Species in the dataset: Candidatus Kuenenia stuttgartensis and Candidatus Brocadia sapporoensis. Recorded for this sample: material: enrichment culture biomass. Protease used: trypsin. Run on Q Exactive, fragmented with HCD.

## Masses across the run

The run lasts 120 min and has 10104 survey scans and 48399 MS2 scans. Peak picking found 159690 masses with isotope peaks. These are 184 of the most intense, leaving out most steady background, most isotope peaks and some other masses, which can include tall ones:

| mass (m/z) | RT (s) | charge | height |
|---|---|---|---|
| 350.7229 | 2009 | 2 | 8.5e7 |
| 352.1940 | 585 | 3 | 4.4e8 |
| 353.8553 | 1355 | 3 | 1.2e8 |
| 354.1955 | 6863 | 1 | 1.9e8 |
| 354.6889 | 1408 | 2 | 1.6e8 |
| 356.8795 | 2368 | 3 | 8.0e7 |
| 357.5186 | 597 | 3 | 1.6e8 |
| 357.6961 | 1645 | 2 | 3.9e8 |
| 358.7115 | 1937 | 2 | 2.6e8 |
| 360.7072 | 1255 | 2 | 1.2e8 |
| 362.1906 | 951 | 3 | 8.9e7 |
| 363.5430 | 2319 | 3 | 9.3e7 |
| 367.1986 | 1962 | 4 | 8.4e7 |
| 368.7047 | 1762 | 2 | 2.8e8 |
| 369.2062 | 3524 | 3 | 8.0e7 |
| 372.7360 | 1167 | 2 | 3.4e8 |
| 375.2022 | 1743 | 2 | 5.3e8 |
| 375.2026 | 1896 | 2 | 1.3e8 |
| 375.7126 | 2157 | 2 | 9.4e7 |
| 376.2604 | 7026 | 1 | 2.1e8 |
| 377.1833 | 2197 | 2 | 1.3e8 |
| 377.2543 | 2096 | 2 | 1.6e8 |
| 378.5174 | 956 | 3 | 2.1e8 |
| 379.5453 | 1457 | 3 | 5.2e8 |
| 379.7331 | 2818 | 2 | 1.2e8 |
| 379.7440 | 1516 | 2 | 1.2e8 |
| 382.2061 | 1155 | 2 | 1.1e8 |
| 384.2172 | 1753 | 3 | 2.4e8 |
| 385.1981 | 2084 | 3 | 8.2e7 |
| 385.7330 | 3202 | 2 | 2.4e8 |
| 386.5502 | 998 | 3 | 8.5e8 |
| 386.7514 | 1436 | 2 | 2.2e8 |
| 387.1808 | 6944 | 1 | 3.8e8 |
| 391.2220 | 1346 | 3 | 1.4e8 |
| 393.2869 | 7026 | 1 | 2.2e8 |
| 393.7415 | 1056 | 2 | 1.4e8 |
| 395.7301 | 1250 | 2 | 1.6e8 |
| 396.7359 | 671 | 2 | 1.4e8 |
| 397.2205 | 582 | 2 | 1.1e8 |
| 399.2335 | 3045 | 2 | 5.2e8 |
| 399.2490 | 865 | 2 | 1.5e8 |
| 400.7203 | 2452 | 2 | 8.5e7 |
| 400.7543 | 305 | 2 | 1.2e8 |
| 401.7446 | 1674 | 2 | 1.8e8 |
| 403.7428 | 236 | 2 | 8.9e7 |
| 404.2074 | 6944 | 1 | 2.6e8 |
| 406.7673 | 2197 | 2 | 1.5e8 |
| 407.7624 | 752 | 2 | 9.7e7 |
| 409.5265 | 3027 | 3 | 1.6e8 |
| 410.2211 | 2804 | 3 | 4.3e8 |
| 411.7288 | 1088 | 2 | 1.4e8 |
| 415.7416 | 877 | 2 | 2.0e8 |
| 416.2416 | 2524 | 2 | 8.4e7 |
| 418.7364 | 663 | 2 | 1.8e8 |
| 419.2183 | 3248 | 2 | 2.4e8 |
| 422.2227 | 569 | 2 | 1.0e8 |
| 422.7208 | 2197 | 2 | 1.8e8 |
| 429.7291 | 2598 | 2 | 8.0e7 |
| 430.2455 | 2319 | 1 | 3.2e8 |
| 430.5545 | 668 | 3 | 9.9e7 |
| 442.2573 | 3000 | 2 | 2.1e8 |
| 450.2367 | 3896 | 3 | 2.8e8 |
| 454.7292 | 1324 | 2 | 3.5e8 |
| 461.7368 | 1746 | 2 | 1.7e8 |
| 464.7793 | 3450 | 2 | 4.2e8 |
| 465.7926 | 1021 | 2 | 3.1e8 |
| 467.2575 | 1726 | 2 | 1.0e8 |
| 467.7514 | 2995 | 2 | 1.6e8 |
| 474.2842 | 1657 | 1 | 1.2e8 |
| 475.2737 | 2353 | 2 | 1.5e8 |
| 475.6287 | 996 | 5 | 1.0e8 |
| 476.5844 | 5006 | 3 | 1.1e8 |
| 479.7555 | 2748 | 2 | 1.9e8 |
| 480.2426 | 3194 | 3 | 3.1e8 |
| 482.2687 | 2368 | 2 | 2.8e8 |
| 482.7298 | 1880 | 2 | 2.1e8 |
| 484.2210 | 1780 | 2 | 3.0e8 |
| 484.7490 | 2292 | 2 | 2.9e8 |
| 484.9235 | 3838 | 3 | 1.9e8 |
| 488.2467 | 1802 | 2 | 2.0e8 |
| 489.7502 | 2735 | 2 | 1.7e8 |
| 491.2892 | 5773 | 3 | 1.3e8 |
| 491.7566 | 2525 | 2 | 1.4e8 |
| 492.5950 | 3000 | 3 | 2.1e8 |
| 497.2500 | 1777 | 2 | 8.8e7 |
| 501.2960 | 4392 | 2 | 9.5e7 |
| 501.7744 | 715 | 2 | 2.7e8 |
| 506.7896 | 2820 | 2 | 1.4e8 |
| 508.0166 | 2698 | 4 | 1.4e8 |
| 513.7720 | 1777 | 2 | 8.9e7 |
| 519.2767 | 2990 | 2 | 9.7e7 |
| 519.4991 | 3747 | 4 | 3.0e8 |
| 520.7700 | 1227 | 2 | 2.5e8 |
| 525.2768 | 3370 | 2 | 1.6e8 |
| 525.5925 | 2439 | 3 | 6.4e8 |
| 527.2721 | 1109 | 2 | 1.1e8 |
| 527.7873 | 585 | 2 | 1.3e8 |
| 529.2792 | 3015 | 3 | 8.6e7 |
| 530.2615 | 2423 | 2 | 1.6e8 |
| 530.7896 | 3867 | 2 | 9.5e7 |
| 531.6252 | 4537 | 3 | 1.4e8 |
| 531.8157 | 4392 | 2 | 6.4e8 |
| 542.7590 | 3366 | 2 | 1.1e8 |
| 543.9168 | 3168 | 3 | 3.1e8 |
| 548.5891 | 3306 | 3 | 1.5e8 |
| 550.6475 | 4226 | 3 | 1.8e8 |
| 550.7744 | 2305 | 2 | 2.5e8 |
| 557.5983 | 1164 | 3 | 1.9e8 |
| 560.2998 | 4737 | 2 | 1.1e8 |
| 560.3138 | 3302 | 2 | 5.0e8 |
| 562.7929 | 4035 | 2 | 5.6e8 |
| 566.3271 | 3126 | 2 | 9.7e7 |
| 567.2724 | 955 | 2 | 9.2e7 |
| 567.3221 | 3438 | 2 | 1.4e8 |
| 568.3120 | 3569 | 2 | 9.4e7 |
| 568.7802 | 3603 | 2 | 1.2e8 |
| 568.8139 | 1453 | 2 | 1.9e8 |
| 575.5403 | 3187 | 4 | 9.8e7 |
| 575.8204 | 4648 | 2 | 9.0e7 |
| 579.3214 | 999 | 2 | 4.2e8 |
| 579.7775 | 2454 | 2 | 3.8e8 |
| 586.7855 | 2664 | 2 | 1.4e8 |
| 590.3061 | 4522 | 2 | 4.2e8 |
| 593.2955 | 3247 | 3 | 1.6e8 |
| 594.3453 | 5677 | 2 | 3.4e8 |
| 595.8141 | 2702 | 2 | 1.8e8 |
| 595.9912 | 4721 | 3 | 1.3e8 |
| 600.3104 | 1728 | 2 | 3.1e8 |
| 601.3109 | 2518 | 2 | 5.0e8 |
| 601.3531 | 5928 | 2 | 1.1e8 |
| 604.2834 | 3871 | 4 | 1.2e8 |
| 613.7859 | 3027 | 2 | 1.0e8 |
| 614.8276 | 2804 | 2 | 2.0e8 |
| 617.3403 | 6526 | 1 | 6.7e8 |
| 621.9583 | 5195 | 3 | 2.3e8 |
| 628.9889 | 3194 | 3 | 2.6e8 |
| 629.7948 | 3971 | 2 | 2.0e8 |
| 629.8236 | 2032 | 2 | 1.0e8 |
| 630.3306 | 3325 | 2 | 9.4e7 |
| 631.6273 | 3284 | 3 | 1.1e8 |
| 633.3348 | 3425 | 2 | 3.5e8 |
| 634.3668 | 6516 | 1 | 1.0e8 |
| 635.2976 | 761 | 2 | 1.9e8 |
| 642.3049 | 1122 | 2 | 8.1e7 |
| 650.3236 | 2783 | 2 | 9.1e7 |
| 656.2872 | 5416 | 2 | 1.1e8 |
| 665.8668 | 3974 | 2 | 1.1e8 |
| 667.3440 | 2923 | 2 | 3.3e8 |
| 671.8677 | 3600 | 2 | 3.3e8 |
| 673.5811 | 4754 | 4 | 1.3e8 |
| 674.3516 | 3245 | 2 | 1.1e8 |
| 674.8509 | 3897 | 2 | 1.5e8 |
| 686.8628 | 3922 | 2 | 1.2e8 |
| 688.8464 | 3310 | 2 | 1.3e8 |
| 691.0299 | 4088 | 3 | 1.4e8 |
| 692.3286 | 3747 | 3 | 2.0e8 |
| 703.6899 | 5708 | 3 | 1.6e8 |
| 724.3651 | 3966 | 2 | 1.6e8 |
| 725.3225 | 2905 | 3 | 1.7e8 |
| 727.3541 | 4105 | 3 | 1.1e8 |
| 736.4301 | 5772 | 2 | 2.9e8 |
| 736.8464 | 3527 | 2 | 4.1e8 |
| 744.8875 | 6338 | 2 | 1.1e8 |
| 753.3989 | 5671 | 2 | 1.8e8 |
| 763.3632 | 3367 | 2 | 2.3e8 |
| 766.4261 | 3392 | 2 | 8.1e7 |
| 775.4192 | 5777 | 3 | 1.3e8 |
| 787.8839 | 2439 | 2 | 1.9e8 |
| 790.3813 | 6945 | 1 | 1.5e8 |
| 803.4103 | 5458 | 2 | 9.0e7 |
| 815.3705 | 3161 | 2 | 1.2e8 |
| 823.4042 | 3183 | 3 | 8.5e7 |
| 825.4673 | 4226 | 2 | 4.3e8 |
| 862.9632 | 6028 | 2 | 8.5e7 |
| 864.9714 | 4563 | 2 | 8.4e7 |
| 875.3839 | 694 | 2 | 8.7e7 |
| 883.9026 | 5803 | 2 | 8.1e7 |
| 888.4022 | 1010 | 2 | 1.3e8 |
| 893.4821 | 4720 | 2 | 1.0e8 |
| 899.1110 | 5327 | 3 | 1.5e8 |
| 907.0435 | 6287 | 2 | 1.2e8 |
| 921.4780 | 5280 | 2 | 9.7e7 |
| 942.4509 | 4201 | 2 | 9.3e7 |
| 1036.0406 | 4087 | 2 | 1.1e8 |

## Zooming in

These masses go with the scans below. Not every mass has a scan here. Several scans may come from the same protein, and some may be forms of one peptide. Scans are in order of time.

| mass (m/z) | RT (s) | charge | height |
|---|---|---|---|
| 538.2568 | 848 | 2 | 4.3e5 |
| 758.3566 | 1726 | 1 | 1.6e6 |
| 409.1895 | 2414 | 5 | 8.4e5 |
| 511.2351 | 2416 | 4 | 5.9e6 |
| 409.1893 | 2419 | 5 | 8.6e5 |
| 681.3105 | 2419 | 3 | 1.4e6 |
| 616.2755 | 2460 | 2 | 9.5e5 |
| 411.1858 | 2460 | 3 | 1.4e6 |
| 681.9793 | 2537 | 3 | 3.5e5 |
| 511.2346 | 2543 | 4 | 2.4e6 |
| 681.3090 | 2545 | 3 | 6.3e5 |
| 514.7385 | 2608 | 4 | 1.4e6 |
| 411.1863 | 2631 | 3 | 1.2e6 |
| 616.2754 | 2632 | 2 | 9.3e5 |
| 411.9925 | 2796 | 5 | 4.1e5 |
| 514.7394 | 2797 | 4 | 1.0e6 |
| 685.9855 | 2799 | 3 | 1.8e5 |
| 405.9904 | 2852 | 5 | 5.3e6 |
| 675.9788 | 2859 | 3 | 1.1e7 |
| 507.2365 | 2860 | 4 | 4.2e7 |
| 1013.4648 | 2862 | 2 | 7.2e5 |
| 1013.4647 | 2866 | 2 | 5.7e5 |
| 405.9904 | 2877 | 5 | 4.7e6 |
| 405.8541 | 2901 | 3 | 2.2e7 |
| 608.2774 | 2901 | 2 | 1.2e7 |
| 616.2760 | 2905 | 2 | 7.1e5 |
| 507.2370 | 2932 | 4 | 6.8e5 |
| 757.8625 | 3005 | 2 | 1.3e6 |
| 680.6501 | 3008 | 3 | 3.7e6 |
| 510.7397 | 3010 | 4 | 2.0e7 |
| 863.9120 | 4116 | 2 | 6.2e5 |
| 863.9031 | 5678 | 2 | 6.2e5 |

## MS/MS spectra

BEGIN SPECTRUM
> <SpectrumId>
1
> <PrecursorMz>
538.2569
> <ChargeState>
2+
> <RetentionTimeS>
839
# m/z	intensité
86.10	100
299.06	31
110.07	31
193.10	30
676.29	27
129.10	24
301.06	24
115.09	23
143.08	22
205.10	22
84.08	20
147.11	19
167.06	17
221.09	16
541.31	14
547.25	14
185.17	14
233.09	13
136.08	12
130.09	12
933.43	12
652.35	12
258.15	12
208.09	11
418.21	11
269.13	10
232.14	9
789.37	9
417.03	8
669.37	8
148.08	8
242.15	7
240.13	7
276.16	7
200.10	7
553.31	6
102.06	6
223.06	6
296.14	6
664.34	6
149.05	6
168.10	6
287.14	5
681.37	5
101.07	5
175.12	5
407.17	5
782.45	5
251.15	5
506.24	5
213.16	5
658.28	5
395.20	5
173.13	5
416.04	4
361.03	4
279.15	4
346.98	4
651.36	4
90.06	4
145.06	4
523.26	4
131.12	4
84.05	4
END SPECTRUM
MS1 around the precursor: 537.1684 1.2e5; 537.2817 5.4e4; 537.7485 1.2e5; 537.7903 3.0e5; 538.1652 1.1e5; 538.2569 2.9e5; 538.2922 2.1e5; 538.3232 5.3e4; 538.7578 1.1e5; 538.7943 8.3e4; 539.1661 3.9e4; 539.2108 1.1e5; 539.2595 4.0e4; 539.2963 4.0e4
Proposed peptide: AAGSIEEGEGR
Estimated probability: 99%
Fragment ions: immonium E-H2O = 84.05, immonium L/I = 86.10, immonium E = 102.06, a2 = 115.09, b2 = 143.08, y1 = 175.12, b3 = 200.10, y2 = 232.14, internal GSI-H2O = 240.13, internal GSI = 258.15, b4-H2O = 269.13, b4 = 287.14, y4 = 418.21, y5 = 547.25, y6-H2O = 658.28, y6 = 676.29, y7 = 789.37, y9 = 933.43

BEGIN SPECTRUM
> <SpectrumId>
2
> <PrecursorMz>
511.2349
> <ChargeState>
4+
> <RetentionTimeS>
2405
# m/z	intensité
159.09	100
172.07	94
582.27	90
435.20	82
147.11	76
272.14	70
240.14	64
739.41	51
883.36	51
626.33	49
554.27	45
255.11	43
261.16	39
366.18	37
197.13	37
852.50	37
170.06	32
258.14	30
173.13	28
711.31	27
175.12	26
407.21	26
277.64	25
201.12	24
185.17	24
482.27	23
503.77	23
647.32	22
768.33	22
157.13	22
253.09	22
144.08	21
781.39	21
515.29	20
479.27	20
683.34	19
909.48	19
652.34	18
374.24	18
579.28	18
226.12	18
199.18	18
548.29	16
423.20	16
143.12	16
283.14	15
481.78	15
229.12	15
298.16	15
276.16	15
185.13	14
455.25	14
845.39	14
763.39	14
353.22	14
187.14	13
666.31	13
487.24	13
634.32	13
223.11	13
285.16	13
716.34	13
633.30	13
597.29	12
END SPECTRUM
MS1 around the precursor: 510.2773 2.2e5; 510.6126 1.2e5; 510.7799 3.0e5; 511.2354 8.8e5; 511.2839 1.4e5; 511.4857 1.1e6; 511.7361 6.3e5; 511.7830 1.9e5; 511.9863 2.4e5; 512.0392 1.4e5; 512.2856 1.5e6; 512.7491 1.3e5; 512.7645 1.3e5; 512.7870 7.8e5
Proposed peptide: DRYFEGDWKEHGM[Oxidation]VEK
Estimated probability: 99%
Fragment ions: y1 = 147.11, immonium W = 159.09, b2-NH3 = 255.11, y2-H2O = 258.14, b2 = 272.14, y2 = 276.16, a3 = 407.21, b3 = 435.20, y8-CH4SO++ = 455.25, y8++ = 487.24, y5-CH4SO = 515.29, a4 = 554.27, y5 = 579.28, b4 = 582.27, y6-CH4SO = 652.34, y11++ = 666.31, b5 = 711.31, y6 = 716.34, b6 = 768.33, y7-CH4SO = 781.39, y7 = 845.39, b7 = 883.36

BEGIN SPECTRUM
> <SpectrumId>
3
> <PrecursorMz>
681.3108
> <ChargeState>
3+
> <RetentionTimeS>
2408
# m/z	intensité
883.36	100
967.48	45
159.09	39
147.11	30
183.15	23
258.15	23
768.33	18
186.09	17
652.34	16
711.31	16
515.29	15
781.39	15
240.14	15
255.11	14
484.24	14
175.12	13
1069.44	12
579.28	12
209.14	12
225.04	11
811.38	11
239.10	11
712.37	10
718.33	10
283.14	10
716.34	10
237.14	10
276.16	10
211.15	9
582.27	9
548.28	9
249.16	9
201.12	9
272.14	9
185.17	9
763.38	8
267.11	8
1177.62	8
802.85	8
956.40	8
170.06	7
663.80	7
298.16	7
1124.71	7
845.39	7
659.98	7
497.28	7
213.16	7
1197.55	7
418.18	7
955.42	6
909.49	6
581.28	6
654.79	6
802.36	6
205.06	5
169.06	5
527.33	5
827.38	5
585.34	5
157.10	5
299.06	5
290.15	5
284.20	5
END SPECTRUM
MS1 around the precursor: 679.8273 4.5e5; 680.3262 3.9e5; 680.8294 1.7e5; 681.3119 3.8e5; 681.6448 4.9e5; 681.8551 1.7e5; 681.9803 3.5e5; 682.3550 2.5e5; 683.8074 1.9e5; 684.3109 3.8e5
The same neutral mass as scan 2, in a different charge state and at about the same time. Shared peaks include that scan's b5, b6, b7, y1, y2, y5, y6 and y7.
Proposed peptide: DRYFEGDWKEHGM[Oxidation]VEK
Estimated probability: 99%
Fragment ions: y1 = 147.11, immonium W = 159.09, internal GM[Oxidation] = 205.06, b2-NH3 = 255.11, y2-H2O = 258.15, internal EH = 267.11, b2 = 272.14, y2 = 276.16, y5++ = 290.15, b3-NH3 = 418.18, y5-CH4SO = 515.29, y5 = 579.28, b4 = 582.27, y6-CH4SO = 652.34, b10-H2O++ = 654.79, precursor-CH4SO+++ = 659.98, b10++ = 663.80, b5 = 711.31, y6 = 716.34, b6 = 768.33, y7-CH4SO = 781.39, y7-H2O = 827.38, y7 = 845.39, b7 = 883.36, y8-CH4SO = 909.49, b8 = 1069.44, b9 = 1197.55

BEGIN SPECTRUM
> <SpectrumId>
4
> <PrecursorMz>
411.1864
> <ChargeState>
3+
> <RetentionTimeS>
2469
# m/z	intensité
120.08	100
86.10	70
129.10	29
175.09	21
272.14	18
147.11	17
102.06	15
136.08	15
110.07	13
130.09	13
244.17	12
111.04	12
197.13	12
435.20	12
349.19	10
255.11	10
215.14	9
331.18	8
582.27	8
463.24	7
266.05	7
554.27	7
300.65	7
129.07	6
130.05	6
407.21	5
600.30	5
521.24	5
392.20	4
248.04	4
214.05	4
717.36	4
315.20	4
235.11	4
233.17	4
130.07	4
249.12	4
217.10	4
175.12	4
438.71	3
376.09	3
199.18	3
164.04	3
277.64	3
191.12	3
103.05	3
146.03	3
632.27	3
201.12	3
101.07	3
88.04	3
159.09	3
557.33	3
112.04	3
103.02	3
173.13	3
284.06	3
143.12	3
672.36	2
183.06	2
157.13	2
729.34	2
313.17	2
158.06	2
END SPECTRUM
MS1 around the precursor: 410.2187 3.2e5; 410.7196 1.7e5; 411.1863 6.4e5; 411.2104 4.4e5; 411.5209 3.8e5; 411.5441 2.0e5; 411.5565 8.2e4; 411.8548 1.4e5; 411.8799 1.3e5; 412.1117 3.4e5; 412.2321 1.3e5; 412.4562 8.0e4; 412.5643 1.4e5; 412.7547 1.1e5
Compared with scan 2, this peptide measures about 810.37 Da lighter. Shared peaks include that scan's b2, b3, b4 and y1.
Proposed peptide: DRYFEGDW[Oxidation]K
Estimated probability: 90%
Fragment ions: a1 = 88.04, immonium E = 102.06, immonium F = 120.08, y1-H2O = 129.10, y1-NH3 = 130.09, immonium Y = 136.08, y1 = 147.11, immonium W = 159.09, b2-NH3 = 255.11, b2 = 272.14, y2-H2O = 331.18, y2 = 349.19, a3 = 407.21, b3 = 435.20, y4 = 521.24, a4 = 554.27, b4 = 582.27, y5-H2O = 632.27

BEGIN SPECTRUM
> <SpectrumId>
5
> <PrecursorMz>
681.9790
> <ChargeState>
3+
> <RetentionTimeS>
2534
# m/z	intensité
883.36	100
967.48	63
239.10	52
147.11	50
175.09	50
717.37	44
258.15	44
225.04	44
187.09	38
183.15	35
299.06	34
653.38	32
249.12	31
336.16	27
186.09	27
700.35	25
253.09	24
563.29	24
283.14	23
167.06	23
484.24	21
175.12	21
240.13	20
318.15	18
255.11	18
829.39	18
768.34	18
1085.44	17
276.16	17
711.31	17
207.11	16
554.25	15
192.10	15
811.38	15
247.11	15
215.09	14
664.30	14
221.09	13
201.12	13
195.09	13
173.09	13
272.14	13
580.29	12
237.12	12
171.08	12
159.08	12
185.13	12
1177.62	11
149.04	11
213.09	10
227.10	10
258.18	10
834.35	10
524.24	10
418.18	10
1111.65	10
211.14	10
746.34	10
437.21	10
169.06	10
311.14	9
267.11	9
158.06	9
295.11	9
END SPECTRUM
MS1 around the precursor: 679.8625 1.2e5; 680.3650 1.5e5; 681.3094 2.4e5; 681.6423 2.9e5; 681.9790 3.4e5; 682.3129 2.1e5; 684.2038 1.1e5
Proposed peptide: DRYFEGDW[Oxidation]KEHGMVEK selected as M+2
Estimated probability: 90%
Fragment ions: y1 = 147.11, b2-NH3 = 255.11, y2-H2O = 258.15, b2 = 272.14, y2 = 276.16, b3-NH3 = 418.18, y5 = 563.29, y9++ = 580.29, y6 = 700.35, b5 = 711.31, b6 = 768.34, y7-H2O = 811.38, y7 = 829.39, b13++ = 834.35, b7 = 883.36, b8 = 1085.44

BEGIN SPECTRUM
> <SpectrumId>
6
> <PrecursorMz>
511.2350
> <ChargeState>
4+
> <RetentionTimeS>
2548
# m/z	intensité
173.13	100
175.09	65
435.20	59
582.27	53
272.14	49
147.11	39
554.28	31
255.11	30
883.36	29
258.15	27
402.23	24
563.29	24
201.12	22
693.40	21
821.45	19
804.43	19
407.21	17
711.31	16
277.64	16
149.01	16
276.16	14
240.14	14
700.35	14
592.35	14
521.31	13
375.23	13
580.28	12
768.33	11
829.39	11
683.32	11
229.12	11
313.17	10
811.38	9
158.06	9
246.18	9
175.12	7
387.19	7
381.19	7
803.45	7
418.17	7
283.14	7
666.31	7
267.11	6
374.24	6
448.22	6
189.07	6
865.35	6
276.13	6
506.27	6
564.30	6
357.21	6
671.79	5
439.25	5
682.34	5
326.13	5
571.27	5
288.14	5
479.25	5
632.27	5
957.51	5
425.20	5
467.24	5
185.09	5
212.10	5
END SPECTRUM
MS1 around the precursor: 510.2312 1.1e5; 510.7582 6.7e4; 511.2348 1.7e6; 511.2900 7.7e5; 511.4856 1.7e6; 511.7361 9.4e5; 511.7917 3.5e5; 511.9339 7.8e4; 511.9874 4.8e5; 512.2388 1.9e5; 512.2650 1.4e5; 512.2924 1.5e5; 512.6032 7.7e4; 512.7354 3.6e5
Same neutral mass as scan 3, at another charge, but 2 min later. A modification may sit on another residue here, which would move the fragments between the two sites. Shared peaks include scan 3's b2, b4, b5, b6, b7, y1 and y2.
Proposed peptide: DRYFEGDW[Oxidation]KEHGMVEK
Estimated probability: 99%
Fragment ions: y1 = 147.11, internal GM = 189.07, internal VE-CO = 201.12, internal VE = 229.12, b2-NH3 = 255.11, y2-H2O = 258.15, internal EH = 267.11, b2 = 272.14, y2 = 276.16, internal GMV = 288.14, internal HGM = 326.13, y3-H2O = 357.21, y3 = 375.23, y9+++ = 387.19, a3 = 407.21, b3-NH3 = 418.17, internal HGMV = 425.20, b3 = 435.20, internal RYF = 467.24, y4 = 506.27, a4 = 554.28, y5 = 563.29, y9-H2O++ = 571.27, y9++ = 580.28, b4 = 582.27, y11++ = 666.31, b10++ = 671.79, y6-H2O = 682.34, y6-NH3 = 683.32, y6 = 700.35, b5 = 711.31, b6 = 768.33, y7-H2O = 811.38, y7 = 829.39, b7-H2O = 865.35, b7 = 883.36

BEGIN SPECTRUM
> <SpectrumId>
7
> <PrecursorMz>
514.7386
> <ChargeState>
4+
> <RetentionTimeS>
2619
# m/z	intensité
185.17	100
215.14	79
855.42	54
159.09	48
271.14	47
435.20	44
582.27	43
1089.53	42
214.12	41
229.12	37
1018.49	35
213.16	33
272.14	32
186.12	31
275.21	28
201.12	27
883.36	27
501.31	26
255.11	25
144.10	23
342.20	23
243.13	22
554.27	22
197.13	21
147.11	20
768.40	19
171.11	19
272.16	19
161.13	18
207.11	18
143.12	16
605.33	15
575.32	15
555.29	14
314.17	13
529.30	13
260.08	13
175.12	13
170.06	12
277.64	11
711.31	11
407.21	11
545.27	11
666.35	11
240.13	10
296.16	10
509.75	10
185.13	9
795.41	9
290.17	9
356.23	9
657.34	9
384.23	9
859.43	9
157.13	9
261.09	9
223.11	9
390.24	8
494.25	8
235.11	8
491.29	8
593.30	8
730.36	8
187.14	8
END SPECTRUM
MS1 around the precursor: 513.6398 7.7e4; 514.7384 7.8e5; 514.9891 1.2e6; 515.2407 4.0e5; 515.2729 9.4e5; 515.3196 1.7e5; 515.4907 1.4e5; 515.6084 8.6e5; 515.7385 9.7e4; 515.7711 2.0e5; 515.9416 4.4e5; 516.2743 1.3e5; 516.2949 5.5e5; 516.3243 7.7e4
Proposed peptide: DRYFEGDWKEHGM[Oxidation]VEK[Methyl]
Estimated probability: 50%
Other possibilities: DRYFEGDWKEHGM[Oxidation]VE[Methyl]K [40%]
Fragment ions (first sequence): y1-H2O = 143.12, y1-NH3 = 144.10, immonium W = 159.09, y1 = 161.13, b2-NH3 = 255.11, b2 = 272.14, y2-H2O = 272.16, y2 = 290.17, a3 = 407.21, b3 = 435.20, y8++ = 494.25, y5-CH4SO = 529.30, a4 = 554.27, b4 = 582.27, y5 = 593.30, b5 = 711.31, y6 = 730.36, y7-CH4SO = 795.41, b7 = 883.36

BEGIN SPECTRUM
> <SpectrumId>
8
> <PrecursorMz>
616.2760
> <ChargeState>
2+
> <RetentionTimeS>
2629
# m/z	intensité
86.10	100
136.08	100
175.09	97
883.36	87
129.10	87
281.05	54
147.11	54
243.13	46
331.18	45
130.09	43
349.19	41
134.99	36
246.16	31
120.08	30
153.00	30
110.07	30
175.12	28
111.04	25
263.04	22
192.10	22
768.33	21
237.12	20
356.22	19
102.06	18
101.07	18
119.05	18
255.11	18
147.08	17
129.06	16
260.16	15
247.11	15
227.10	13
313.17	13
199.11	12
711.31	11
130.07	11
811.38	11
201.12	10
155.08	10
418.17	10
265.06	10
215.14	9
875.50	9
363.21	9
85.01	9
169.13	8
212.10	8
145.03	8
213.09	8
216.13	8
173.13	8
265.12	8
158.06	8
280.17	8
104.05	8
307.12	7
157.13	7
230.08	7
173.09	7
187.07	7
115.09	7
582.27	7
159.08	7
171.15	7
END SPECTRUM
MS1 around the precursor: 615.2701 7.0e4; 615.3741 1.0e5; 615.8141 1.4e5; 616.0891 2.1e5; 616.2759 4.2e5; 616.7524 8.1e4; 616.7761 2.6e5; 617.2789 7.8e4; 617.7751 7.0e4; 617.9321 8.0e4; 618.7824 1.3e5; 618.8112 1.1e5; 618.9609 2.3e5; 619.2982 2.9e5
Same neutral mass as scan 4, in a different charge state, but 3 min later. Shared peaks include scan 4's b4, y1 and y2.
Proposed peptide: DRYFEGDW[Oxidation]K
Estimated probability: 90%
Fragment ions: immonium E = 102.06, immonium F = 120.08, y1-H2O = 129.10, y1-NH3 = 130.09, immonium Y = 136.08, y1 = 147.11, b2-NH3 = 255.11, y2-H2O = 331.18, y2 = 349.19, b3-NH3 = 418.17, b4 = 582.27, b5 = 711.31, b6 = 768.33, b7 = 883.36

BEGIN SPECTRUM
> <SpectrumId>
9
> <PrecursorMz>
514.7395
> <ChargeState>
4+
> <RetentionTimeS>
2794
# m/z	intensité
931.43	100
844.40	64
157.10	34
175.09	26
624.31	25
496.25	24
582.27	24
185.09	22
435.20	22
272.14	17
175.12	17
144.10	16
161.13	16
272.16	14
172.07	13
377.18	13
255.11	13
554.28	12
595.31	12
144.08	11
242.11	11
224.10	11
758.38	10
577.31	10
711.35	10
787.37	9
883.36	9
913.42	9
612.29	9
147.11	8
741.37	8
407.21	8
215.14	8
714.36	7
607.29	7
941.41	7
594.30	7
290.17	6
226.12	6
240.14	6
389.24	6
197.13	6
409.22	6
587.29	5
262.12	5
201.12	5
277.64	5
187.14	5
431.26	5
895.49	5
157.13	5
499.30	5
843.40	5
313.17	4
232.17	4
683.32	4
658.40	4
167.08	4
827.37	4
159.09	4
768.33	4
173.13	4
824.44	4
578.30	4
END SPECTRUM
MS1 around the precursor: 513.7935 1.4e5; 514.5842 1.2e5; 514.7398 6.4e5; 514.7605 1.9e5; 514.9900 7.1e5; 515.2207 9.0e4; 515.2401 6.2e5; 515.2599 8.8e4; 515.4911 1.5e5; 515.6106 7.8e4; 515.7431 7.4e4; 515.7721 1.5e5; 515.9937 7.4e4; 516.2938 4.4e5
Relative to scan 6, the neutral mass is about 14.02 Da heavier. The peaks in common include scan 6's b2, b3, b4, b6, b7 and y1. Shifted by that mass: scan 6's y2 to 290.17, y3 to 389.24, y5 to 577.31, y6 to 714.36, y7 to 843.40.
Proposed peptide: DRYFEGDW[Oxidation]KEHGMVE[Methyl]K
Estimated probability: 90%
Fragment ions: y1 = 147.11, immonium W = 159.09, b2-NH3 = 255.11, b2 = 272.14, y2-H2O = 272.16, y2 = 290.17, y3 = 389.24, a3 = 407.21, b3 = 435.20, a4 = 554.28, y5 = 577.31, b4 = 582.27, y9++ = 587.29, y6 = 714.36, b6 = 768.33, y7 = 843.40, b7 = 883.36

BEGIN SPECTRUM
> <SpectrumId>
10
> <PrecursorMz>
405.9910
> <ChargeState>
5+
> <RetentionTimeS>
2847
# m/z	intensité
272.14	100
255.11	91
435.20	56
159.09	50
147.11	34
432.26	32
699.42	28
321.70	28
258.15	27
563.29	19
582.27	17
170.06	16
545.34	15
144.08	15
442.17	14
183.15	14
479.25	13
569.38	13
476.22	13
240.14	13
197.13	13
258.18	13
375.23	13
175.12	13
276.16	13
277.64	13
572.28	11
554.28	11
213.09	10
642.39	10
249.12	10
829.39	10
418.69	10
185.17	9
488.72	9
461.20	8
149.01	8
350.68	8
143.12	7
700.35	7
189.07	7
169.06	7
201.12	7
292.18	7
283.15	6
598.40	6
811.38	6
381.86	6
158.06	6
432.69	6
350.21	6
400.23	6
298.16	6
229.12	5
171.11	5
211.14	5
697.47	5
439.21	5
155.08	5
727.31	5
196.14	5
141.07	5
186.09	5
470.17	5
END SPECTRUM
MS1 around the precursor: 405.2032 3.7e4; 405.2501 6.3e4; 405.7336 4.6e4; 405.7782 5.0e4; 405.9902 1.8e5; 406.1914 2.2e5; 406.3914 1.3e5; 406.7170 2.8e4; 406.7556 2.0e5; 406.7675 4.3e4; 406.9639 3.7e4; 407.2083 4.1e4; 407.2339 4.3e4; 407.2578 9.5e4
Against scan 2, this peptide measures about 15.99 Da lighter. Shared peaks include that scan's b2, b3, b4, y1 and y2. Moved by the same mass, divided by the ion's charge: that scan's y5 to 563.29, y6 to 700.35, y7 to 829.39, y8++ to 479.25.
Proposed peptide: DRYFEGDWKEHGMVEK
Estimated probability: 99%
Fragment ions: y1 = 147.11, immonium W = 159.09, internal GM = 189.07, internal VE-CO = 201.12, internal VE = 229.12, b2-NH3 = 255.11, y2-H2O = 258.15, b2 = 272.14, y2 = 276.16, y6++ = 350.68, y3 = 375.23, y9+++ = 381.86, b3 = 435.20, y11+++ = 439.21, y8++ = 479.25, a4 = 554.28, y5 = 563.29, y9++ = 572.28, b4 = 582.27, y6 = 700.35, y7-H2O = 811.38, y7 = 829.39
Likely also present: IGPLSLGR (2+), giving b2 = 171.11, y1 = 175.12, y4 = 432.26, y5 = 545.34, y6 = 642.39, y7 = 699.42

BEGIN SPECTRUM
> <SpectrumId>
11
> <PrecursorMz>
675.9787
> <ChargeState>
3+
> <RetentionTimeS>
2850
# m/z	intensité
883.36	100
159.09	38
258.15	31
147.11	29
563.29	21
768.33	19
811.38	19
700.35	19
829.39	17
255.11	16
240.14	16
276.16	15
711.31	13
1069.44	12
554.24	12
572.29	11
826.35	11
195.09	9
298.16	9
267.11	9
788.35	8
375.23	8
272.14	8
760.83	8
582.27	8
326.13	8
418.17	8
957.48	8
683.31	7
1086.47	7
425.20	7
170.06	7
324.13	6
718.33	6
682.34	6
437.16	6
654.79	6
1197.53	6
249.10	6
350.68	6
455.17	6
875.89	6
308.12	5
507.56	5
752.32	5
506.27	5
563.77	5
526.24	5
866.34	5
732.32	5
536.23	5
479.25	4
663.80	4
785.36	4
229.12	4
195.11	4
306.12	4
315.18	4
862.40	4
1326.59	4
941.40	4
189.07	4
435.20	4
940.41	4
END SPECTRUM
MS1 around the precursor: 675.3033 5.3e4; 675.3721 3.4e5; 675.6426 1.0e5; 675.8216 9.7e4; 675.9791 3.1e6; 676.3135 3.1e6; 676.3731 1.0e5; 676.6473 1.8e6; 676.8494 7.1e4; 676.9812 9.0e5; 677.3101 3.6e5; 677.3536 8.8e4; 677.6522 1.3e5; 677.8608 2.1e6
The same neutral mass as scan 10, in a different charge state and at about the same time. Recurring here: that scan's y2, y3, y5, y6, y6++, y7, y8++ and y9++.
Proposed peptide: DRYFEGDWKEHGMVEK
Estimated probability: 99%
Fragment ions: y1 = 147.11, immonium W = 159.09, internal GM = 189.07, internal HG = 195.09, internal VE = 229.12, internal EH-H2O = 249.10, b2-NH3 = 255.11, y2-H2O = 258.15, internal EH = 267.11, b2 = 272.14, y2 = 276.16, internal EHG-H2O = 306.12, internal WK = 315.18, internal EHG = 324.13, internal HGM = 326.13, y6++ = 350.68, y3 = 375.23, b3-NH3 = 418.17, internal HGMV = 425.20, b3 = 435.20, internal EHGM = 455.17, y8++ = 479.25, y4 = 506.27, y5 = 563.29, y9-NH3++ = 563.77, y9++ = 572.29, b4 = 582.27, b10-H2O++ = 654.79, b10++ = 663.80, y6-H2O = 682.34, y6 = 700.35, b5 = 711.31, b11++ = 732.32, b12-NH3++ = 752.32, b12++ = 760.83, b6 = 768.33, y7-H2O = 811.38, b13++ = 826.35, y7 = 829.39, b7-NH3 = 866.34, b14++ = 875.89, b7 = 883.36, b15++ = 940.41, y8 = 957.48, b8 = 1069.44, b9 = 1197.53, b10 = 1326.59

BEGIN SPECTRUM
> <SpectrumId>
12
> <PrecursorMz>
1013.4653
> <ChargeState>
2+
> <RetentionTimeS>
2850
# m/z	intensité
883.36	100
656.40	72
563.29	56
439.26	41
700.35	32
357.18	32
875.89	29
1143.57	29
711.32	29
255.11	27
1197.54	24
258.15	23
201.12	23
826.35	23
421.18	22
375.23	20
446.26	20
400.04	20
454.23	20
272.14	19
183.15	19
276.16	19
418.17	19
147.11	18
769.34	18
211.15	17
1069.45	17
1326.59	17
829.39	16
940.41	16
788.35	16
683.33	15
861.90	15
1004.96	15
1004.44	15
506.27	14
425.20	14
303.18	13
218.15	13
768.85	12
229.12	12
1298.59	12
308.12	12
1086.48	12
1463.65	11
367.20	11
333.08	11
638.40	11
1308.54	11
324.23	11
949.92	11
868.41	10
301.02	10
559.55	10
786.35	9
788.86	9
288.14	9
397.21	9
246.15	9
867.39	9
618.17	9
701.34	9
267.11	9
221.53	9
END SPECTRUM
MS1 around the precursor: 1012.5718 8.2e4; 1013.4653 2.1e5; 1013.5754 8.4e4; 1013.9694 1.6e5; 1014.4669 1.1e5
The same neutral mass as scan 11, in a different charge state and at about the same time. Shared peaks include scan 11's b15++, y1, y2, y3, y4, y5, y6 and y7.
Proposed peptide: DRYFEGDWKEHGMVEK
Estimated probability: 99%
Fragment ions: y1 = 147.11, internal VE-CO = 201.12, internal VE = 229.12, b2-NH3 = 255.11, y2-H2O = 258.15, internal EH = 267.11, b2 = 272.14, y2 = 276.16, internal GMV = 288.14, y3 = 375.23, b3-NH3 = 418.17, internal HGMV = 425.20, y4 = 506.27, y5 = 563.29, y6-NH3 = 683.33, y6 = 700.35, b5 = 711.32, b13++ = 826.35, y7 = 829.39, b14-NH3++ = 867.39, b14++ = 875.89, b7 = 883.36, b15++ = 940.41, precursor-NH3++ = 1004.96, b8 = 1069.45, y9 = 1143.57, b9 = 1197.54, y11-NH3 = 1298.59, b10 = 1326.59, b11 = 1463.65

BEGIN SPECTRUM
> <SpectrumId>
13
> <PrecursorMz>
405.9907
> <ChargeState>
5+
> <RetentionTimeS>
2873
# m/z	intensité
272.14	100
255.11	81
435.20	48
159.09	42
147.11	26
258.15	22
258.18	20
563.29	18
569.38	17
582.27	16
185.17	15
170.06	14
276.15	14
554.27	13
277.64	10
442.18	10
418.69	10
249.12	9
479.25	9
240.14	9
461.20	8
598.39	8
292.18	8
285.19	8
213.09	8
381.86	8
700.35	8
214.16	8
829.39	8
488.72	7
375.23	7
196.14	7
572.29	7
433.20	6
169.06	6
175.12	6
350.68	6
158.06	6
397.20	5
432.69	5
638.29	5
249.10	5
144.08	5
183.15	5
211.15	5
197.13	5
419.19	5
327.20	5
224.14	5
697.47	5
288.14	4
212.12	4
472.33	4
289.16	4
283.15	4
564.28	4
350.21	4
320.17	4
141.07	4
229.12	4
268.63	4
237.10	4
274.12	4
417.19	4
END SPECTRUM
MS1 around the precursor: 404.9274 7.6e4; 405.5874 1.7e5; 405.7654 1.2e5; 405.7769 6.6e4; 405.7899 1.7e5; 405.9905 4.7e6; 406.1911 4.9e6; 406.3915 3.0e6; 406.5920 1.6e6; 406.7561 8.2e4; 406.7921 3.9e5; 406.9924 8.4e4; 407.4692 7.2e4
Same neutral mass as scan 12, at another charge and at about the same time. Shared peaks include that scan's b2, y1, y2, y3, y5, y6 and y7.
Proposed peptide: DRYFEGDWKEHGMVEK
Estimated probability: 99%
Fragment ions: y1 = 147.11, immonium W = 159.09, internal VE = 229.12, b2-NH3 = 255.11, y2-H2O = 258.15, b2 = 272.14, y2 = 276.15, internal GMV = 288.14, internal RY-CO = 292.18, internal RY = 320.17, y6++ = 350.68, y3 = 375.23, y9+++ = 381.86, b3-H2O = 417.19, b3 = 435.20, y8++ = 479.25, a4 = 554.27, y5 = 563.29, y9++ = 572.29, b4 = 582.27, y6 = 700.35, y7 = 829.39

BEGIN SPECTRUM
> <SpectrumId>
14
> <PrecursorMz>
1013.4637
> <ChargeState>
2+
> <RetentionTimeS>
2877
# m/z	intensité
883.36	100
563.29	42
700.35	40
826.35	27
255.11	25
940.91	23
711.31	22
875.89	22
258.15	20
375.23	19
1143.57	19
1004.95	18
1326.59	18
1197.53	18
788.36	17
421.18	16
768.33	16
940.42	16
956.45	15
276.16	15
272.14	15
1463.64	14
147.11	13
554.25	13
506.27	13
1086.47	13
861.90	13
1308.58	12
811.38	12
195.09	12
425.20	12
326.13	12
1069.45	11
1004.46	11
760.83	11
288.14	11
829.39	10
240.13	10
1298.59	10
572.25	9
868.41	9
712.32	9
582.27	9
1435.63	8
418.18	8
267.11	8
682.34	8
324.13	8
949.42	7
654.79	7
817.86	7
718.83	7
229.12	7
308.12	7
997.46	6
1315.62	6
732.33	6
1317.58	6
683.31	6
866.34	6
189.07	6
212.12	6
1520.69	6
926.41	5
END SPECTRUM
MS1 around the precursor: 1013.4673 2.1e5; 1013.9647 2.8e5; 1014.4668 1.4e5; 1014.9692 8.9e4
The same neutral mass as scan 11, in a different charge state and at about the same time. The peaks in common include that scan's b15++, y1, y2, y3, y4, y5, y6 and y7.
Proposed peptide: DRYFEGDWKEHGMVEK
Estimated probability: 99%
Fragment ions: y1 = 147.11, internal GM = 189.07, internal HG = 195.09, internal VE = 229.12, b2-NH3 = 255.11, y2-H2O = 258.15, internal EH = 267.11, b2 = 272.14, y2 = 276.16, internal GMV = 288.14, internal EHG = 324.13, internal HGM = 326.13, y3 = 375.23, b3-NH3 = 418.18, internal HGMV = 425.20, y4 = 506.27, y5 = 563.29, b4 = 582.27, b10-H2O++ = 654.79, y6-H2O = 682.34, y6-NH3 = 683.31, y6 = 700.35, b5 = 711.31, b11++ = 732.33, b12++ = 760.83, b6 = 768.33, y7-H2O = 811.38, b13++ = 826.35, y7 = 829.39, b7-NH3 = 866.34, b14++ = 875.89, b7 = 883.36, b15++ = 940.42, precursor-H2O++ = 1004.46, precursor-NH3++ = 1004.95, b8 = 1069.45, y9 = 1143.57, b9 = 1197.53, y11-NH3 = 1298.59, b10-H2O = 1308.58, y11 = 1315.62, b10 = 1326.59, b11 = 1463.64

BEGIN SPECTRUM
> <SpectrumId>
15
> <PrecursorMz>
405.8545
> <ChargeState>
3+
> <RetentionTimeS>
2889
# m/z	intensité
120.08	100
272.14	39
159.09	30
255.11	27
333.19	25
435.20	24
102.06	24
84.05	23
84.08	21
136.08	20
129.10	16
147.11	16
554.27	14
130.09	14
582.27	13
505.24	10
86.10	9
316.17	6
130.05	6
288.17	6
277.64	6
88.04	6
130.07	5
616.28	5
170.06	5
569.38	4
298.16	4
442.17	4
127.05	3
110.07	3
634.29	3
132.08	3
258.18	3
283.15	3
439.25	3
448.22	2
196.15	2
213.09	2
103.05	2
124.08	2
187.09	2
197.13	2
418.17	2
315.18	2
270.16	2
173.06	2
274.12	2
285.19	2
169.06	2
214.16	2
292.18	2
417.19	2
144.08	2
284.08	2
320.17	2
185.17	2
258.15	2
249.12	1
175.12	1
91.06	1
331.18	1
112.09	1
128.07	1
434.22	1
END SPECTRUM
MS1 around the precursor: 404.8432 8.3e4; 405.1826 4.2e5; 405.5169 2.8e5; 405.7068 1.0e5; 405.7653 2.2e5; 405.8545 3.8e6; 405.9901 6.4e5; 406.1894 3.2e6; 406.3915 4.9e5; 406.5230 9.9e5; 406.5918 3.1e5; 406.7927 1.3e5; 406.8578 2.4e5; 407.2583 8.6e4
Compared with scan 4, the neutral mass is about 16.00 Da lighter. Recurring here: that scan's b2, b3, b4 and y1. Shifted by that mass: scan 4's y2 to 333.19, y4 to 505.24.
Proposed peptide: DRYFEGDWK
Estimated probability: 99%
Fragment ions: immonium E-H2O = 84.05, immonium K-NH3 = 84.08, a1 = 88.04, immonium E = 102.06, immonium R-NH3 = 112.09, immonium F = 120.08, y1-H2O = 129.10, y1-NH3 = 130.09, immonium Y = 136.08, y1 = 147.11, immonium W = 159.09, internal GD = 173.06, b2-NH3 = 255.11, b2 = 272.14, internal RY-CO = 292.18, y2-H2O = 315.18, y2-NH3 = 316.17, internal RY = 320.17, y2 = 333.19, b3-H2O = 417.19, b3-NH3 = 418.17, b3 = 435.20, y3 = 448.22, y4 = 505.24, a4 = 554.27, b4 = 582.27, y5-H2O = 616.28, y5 = 634.29

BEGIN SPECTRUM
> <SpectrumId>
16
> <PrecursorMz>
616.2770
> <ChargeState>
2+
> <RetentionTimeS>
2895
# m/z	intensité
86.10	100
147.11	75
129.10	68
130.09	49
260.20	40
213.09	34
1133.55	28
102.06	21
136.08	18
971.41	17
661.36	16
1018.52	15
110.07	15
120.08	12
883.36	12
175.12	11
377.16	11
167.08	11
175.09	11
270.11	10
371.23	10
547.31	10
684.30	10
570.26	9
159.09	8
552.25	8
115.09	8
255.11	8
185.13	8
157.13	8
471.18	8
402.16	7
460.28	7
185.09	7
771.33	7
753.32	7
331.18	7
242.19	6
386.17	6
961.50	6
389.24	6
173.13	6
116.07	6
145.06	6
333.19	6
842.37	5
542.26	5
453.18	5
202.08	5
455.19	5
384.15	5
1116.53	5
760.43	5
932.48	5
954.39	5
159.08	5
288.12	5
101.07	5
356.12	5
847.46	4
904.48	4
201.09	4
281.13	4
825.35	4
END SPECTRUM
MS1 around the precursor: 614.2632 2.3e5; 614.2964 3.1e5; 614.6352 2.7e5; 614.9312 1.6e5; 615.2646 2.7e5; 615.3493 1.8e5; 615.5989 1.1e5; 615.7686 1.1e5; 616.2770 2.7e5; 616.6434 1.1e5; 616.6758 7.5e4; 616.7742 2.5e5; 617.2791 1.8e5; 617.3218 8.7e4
Proposed peptide: DRYFEGDW[Oxidation]K
Estimated probability: 40%
Fragment ions: immonium E = 102.06, immonium F = 120.08, y1-H2O = 129.10, y1-NH3 = 130.09, immonium Y = 136.08, y1 = 147.11, immonium W = 159.09, b2-NH3 = 255.11, y2-H2O = 331.18, b7 = 883.36, y8 = 1116.53

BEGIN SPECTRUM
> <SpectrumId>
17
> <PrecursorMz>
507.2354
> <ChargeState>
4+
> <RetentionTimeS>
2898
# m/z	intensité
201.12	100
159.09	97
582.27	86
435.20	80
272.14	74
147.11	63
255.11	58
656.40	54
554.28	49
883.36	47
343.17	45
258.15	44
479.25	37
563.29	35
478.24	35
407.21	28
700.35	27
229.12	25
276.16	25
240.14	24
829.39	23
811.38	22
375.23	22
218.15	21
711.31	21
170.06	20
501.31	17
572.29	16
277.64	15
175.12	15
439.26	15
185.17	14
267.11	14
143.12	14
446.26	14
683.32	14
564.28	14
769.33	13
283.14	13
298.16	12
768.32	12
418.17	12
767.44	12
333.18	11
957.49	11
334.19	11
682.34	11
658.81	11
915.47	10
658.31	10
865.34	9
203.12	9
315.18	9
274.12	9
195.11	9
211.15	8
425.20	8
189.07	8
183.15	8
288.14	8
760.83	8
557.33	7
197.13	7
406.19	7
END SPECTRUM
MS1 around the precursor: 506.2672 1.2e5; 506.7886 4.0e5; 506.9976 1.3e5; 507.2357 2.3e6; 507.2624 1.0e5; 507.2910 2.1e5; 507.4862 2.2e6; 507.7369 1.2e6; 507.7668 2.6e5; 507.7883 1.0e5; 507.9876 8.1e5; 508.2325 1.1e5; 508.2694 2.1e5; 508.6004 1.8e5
Same neutral mass as scan 14, in a different charge state and at about the same time. Recurring here: that scan's b7, b12++, y1, y2, y3, y5, y6 and y7.
Proposed peptide: DRYFEGDWKEHGMVEK
Estimated probability: 99%
Fragment ions: y1 = 147.11, immonium W = 159.09, internal GM = 189.07, internal VE-CO = 201.12, internal VE = 229.12, b2-NH3 = 255.11, y2-H2O = 258.15, internal EH = 267.11, b2 = 272.14, y2 = 276.16, internal GMV = 288.14, y3 = 375.23, y7-H2O++ = 406.19, a3 = 407.21, b3-NH3 = 418.17, internal HGMV = 425.20, b3 = 435.20, y8++ = 479.25, a4 = 554.28, y5 = 563.29, y9++ = 572.29, b4 = 582.27, y11++ = 658.31, y11++ M+1 = 658.81, y6-H2O = 682.34, y6-NH3 = 683.32, y6 = 700.35, b5 = 711.31, b12++ = 760.83, y7-H2O = 811.38, y7 = 829.39, b7 = 883.36, y8 = 957.49

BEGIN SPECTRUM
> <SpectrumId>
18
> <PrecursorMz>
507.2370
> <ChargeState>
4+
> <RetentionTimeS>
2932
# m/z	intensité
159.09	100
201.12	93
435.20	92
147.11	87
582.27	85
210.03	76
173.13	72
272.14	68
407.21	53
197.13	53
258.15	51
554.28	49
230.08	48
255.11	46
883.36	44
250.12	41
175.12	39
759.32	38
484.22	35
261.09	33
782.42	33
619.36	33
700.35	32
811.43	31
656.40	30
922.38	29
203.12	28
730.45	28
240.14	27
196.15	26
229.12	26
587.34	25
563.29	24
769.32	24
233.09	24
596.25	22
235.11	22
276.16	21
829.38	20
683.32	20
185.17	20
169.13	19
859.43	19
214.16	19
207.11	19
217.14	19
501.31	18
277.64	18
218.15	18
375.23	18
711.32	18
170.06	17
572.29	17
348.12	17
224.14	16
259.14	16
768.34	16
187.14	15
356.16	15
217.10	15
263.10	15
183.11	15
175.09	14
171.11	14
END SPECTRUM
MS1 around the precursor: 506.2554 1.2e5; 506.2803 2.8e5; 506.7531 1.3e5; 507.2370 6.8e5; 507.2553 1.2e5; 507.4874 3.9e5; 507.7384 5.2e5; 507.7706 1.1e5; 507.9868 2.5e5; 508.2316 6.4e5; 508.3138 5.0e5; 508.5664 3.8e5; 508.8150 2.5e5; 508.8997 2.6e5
The same neutral mass as scan 10, in a different charge state. Shared peaks include that scan's b4, y1, y2, y3, y5, y6, y7 and y9++.
Proposed peptide: DRYFEGDWKEHGMVEK
Estimated probability: 99%
Fragment ions: y1 = 147.11, immonium W = 159.09, b2-NH3 = 255.11, y2-H2O = 258.15, b2 = 272.14, y2 = 276.16, b5++ = 356.16, y3 = 375.23, a3 = 407.21, b3 = 435.20, a4 = 554.28, y5 = 563.29, y9++ = 572.29, b4 = 582.27, y6-NH3 = 683.32, y6 = 700.35, b5 = 711.32, b6 = 768.34, y7 = 829.38, b7 = 883.36

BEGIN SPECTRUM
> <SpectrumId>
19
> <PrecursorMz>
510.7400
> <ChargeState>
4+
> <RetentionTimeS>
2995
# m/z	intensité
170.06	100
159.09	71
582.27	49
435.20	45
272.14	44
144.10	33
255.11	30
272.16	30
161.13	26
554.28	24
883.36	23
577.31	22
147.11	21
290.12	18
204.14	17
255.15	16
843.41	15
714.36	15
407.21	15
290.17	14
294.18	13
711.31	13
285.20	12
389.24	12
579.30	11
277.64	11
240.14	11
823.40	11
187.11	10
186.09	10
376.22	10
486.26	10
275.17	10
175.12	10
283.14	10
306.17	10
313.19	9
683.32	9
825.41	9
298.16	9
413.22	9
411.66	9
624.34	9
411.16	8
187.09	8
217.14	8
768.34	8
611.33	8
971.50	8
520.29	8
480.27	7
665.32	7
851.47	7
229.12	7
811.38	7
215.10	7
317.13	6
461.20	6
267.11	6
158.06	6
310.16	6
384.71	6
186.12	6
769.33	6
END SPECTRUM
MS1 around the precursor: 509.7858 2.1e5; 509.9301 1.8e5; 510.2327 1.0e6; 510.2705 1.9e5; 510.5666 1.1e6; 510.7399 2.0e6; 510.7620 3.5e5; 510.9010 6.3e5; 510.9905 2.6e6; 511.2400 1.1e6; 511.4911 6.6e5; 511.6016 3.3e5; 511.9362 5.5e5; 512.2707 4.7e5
Relative to scan 18, this peptide measures about 14.01 Da heavier. Shared peaks include that scan's b2, b3, b4, b5, b6, b7 and y1. Shifted by that mass: that scan's y2 to 290.17, y3 to 389.24, y5 to 577.31, y6 to 714.36, y7 to 843.41.
Proposed peptide: DRYFEGDWKEHGMVE[Methyl]K
Estimated probability: 70%
Other possibilities: DRYFEGDWKEHGMVEK[Methyl] [20%]
Fragment ions (first sequence): y1 = 147.11, immonium W = 159.09, b2-NH3 = 255.11, internal EH = 267.11, b2 = 272.14, y2-H2O = 272.16, y2 = 290.17, y3 = 389.24, a3 = 407.21, b3 = 435.20, y8++ = 486.26, y4 = 520.29, a4 = 554.28, y5 = 577.31, y9++ = 579.30, b4 = 582.27, y11++ = 665.32, a5 = 683.32, b5 = 711.31, y6 = 714.36, b6 = 768.34, y7-H2O = 825.41, y7 = 843.41, b7 = 883.36, y8 = 971.50

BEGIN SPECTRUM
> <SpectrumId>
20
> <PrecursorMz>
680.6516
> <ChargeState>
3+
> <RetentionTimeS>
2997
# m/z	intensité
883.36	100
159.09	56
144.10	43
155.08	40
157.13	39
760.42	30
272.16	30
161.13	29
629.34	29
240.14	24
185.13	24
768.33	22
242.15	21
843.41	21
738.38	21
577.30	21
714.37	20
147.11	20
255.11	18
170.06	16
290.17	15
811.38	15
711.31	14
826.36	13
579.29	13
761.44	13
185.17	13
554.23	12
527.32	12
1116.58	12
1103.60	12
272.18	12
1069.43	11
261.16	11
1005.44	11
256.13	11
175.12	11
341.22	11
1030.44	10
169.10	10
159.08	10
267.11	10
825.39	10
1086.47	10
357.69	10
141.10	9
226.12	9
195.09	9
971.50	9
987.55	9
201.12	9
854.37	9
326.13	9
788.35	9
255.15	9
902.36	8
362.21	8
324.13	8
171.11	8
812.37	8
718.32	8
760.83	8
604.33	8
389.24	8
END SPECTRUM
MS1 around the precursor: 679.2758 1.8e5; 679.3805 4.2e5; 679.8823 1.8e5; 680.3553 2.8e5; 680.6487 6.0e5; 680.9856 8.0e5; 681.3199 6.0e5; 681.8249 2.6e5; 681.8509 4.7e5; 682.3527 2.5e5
Compared with scan 18, this peptide measures about 14.01 Da heavier. The peaks in common include scan 18's b5, b6, b7 and y1. Shifted by that mass: that scan's y2 to 290.17, y3 to 389.24, y5 to 577.30, y6 to 714.37, y7 to 843.41.
Proposed peptide: DRYFEGDWKEHGMVE[Methyl]K
Estimated probability: 65%
Other possibilities: DRYFEGDWKEHGMVEK[Methyl] [25%]
Fragment ions (first sequence): y1 = 147.11, immonium W = 159.09, b2-NH3 = 255.11, y2-H2O = 272.16, y2 = 290.17, internal EHG = 324.13, internal HGM = 326.13, y6++ = 357.69, y3 = 389.24, y5 = 577.30, y9++ = 579.29, b5 = 711.31, y6 = 714.37, b12++ = 760.83, b6 = 768.33, y7-H2O = 825.39, b13++ = 826.36, y7 = 843.41, b7 = 883.36, y8 = 971.50, b8 = 1069.43

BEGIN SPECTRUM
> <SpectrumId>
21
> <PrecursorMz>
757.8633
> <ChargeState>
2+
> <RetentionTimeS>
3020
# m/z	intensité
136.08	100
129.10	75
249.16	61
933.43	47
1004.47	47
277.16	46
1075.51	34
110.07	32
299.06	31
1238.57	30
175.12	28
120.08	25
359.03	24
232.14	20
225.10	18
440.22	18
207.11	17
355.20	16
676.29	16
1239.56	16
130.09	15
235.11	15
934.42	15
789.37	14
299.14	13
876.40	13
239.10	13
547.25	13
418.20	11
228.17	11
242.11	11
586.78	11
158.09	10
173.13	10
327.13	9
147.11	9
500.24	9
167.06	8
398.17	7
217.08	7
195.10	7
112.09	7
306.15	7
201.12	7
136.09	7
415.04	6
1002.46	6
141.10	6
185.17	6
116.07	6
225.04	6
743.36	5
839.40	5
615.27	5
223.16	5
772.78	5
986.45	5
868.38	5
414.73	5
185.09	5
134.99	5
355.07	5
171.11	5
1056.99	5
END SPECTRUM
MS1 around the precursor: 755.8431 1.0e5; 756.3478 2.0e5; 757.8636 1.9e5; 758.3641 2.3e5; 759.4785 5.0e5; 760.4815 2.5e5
Relative to scan 1, the neutral mass is about 439.21 Da heavier. Shared peaks include scan 1's y1, y2, y4, y5, y6, y7 and y9.
Proposed peptide: IYYAAGSIEEGEGR
Estimated probability: 99%
Fragment ions: immonium R-NH3 = 112.09, immonium Y = 136.08, y1-NH3 = 158.09, internal SI-CO = 173.13, y1 = 175.12, internal SI = 201.12, internal YA-CO = 207.11, y2 = 232.14, internal YA = 235.11, a2 = 249.16, b2 = 277.16, internal YY-CO = 299.14, internal YAA = 306.15, internal YY = 327.13, internal YYA = 398.17, y4 = 418.20, b3 = 440.22, y5 = 547.25, y6 = 676.29, y7 = 789.37, y9 = 933.43, y10-H2O = 986.45, y10 = 1004.47, y11 = 1075.51, y12 = 1238.57

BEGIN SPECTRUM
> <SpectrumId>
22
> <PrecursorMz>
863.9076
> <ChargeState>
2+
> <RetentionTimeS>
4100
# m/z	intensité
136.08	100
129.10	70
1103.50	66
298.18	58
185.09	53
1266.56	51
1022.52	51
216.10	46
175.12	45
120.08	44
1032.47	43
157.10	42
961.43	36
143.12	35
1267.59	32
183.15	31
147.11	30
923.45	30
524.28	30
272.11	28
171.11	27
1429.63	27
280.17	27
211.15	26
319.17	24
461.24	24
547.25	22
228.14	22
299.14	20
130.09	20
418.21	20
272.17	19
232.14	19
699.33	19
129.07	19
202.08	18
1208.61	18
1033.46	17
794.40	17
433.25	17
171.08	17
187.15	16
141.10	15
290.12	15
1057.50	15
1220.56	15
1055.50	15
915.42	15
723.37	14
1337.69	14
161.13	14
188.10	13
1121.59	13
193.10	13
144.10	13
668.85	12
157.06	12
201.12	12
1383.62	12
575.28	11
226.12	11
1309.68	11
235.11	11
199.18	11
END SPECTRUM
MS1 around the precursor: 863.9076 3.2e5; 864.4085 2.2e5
Compared with scan 21, the neutral mass is about 212.09 Da heavier. Recurring here: scan 21's y1, y2, y4 and y5.
Proposed peptide: SPIYYAAGS[Formyl]IEEGEGR
Estimated probability: 85%
Fragment ions: immonium Y = 136.08, a2 = 157.10, y1 = 175.12, b2 = 185.09, y2 = 232.14, b3-H2O = 280.17, b3 = 298.18, y4 = 418.21, a4 = 433.25, b4 = 461.24, y5 = 547.25, y9 = 961.43, y10 = 1032.47, y11 = 1103.50, y12 = 1266.56, y13 = 1429.63

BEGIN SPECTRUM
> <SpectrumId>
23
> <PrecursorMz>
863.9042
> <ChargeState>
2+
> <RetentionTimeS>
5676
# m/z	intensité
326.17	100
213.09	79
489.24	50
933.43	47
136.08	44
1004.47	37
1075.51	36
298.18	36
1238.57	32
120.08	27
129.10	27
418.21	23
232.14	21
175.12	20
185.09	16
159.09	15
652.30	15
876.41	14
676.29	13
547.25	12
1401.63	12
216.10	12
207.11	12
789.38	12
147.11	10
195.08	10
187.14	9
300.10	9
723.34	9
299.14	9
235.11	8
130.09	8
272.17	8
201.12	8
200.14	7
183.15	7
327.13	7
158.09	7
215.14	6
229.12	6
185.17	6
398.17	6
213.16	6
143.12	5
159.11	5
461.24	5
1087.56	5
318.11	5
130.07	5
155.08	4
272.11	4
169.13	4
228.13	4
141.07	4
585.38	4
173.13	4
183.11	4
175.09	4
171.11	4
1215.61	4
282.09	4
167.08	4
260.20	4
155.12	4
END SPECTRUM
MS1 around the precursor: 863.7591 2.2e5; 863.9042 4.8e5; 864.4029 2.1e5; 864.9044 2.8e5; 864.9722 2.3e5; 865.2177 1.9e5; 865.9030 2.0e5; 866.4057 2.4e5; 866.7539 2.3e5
Same precursor as scan 22, but 26 min later. A modification may sit on another residue here, which would move the fragments between the two sites. Shared peaks include that scan's y1, y2, y4 and y5.
Proposed peptide: [Formyl]-SPIYYAAGSIEEGEGR
Estimated probability: 85%
Fragment ions: immonium Y = 136.08, y1-NH3 = 158.09, internal SI-CO = 173.13, y1 = 175.12, internal SI-H2O = 183.11, a2 = 185.09, b2-H2O = 195.08, internal SI = 201.12, b2 = 213.09, internal AGS = 216.10, y2 = 232.14, a3 = 298.18, internal YY-CO = 299.14, b3 = 326.17, internal YY = 327.13, internal YYA = 398.17, y4 = 418.21, a4 = 461.24, b4 = 489.24, y5 = 547.25, b5 = 652.30, y6 = 676.29, b6 = 723.34, y7 = 789.38, y8 = 876.41, y9 = 933.43, y10 = 1004.47, y11 = 1075.51, y12 = 1238.57, y13 = 1401.63

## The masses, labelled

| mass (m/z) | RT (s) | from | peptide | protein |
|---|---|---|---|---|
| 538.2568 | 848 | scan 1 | AAGSIEEGEGR | kuste2861 |
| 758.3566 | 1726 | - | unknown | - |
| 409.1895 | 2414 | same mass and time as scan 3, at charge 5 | DRYFEGDWKEHGM[Oxidation]VEK | kuste2861 |
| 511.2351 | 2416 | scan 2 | DRYFEGDWKEHGM[Oxidation]VEK | kuste2861 |
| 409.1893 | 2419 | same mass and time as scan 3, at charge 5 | DRYFEGDWKEHGM[Oxidation]VEK | kuste2861 |
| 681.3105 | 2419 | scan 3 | DRYFEGDWKEHGM[Oxidation]VEK | kuste2861 |
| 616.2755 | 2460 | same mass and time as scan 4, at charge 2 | DRYFEGDW[Oxidation]K | kuste2861 |
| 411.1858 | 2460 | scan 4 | DRYFEGDW[Oxidation]K | kuste2861 |
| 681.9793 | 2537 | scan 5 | DRYFEGDW[Oxidation]KEHGMVEK selected as M+2 | kuste2861 |
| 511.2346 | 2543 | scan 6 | DRYFEGDW[Oxidation]KEHGMVEK | kuste2861 |
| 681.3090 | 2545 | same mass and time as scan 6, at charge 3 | DRYFEGDW[Oxidation]KEHGMVEK | kuste2861 |
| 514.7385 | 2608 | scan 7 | DRYFEGDWKEHGM[Oxidation]VEK[Methyl] (site uncertain) | kuste2861 |
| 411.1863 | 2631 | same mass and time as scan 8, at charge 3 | DRYFEGDW[Oxidation]K | kuste2861 |
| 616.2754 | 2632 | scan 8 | DRYFEGDW[Oxidation]K | kuste2861 |
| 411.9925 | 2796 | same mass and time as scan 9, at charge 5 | DRYFEGDW[Oxidation]KEHGMVE[Methyl]K | kuste2861 |
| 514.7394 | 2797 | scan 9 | DRYFEGDW[Oxidation]KEHGMVE[Methyl]K | kuste2861 |
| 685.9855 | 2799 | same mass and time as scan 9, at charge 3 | DRYFEGDW[Oxidation]KEHGMVE[Methyl]K | kuste2861 |
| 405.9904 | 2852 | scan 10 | DRYFEGDWKEHGMVEK | kuste2861 |
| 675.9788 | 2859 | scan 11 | DRYFEGDWKEHGMVEK | kuste2861 |
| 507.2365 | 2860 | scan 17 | DRYFEGDWKEHGMVEK | kuste2861 |
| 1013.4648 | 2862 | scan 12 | DRYFEGDWKEHGMVEK | kuste2861 |
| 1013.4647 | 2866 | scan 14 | DRYFEGDWKEHGMVEK | kuste2861 |
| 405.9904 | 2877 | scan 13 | DRYFEGDWKEHGMVEK | kuste2861 |
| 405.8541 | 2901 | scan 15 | DRYFEGDWK | kuste2861 |
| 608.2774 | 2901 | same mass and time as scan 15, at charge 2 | DRYFEGDWK | kuste2861 |
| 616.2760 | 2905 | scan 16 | DRYFEGDW[Oxidation]K (only a guess) | kuste2861, if the peptide is right |
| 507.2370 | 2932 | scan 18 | DRYFEGDWKEHGMVEK | kuste2861 |
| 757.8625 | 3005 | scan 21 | IYYAAGSIEEGEGR | kuste2861 |
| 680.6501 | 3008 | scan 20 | DRYFEGDWKEHGMVE[Methyl]K (site uncertain) | kuste2861 |
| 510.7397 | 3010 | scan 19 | DRYFEGDWKEHGMVE[Methyl]K (site uncertain) | kuste2861 |
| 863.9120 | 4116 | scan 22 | SPIYYAAGS[Formyl]IEEGEGR | kuste2861 |
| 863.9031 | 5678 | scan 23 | [Formyl]-SPIYYAAGSIEEGEGR | kuste2861 |

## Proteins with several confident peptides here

- Scans 1, 2, 3, 4, 5, 6, 7, 8, 9, 10, 11, 12, 13, 14, 15, 17, 18, 19, 20, 21, 22 and 23: 5 peptides of Hydrazine synthase subunit alpha (kuste2861, Q1Q0T2, Kuenenia stuttgartiensis). These scans cover residues 154-169 and 174-189 of its 809 residues. Scan 16 may belong here too.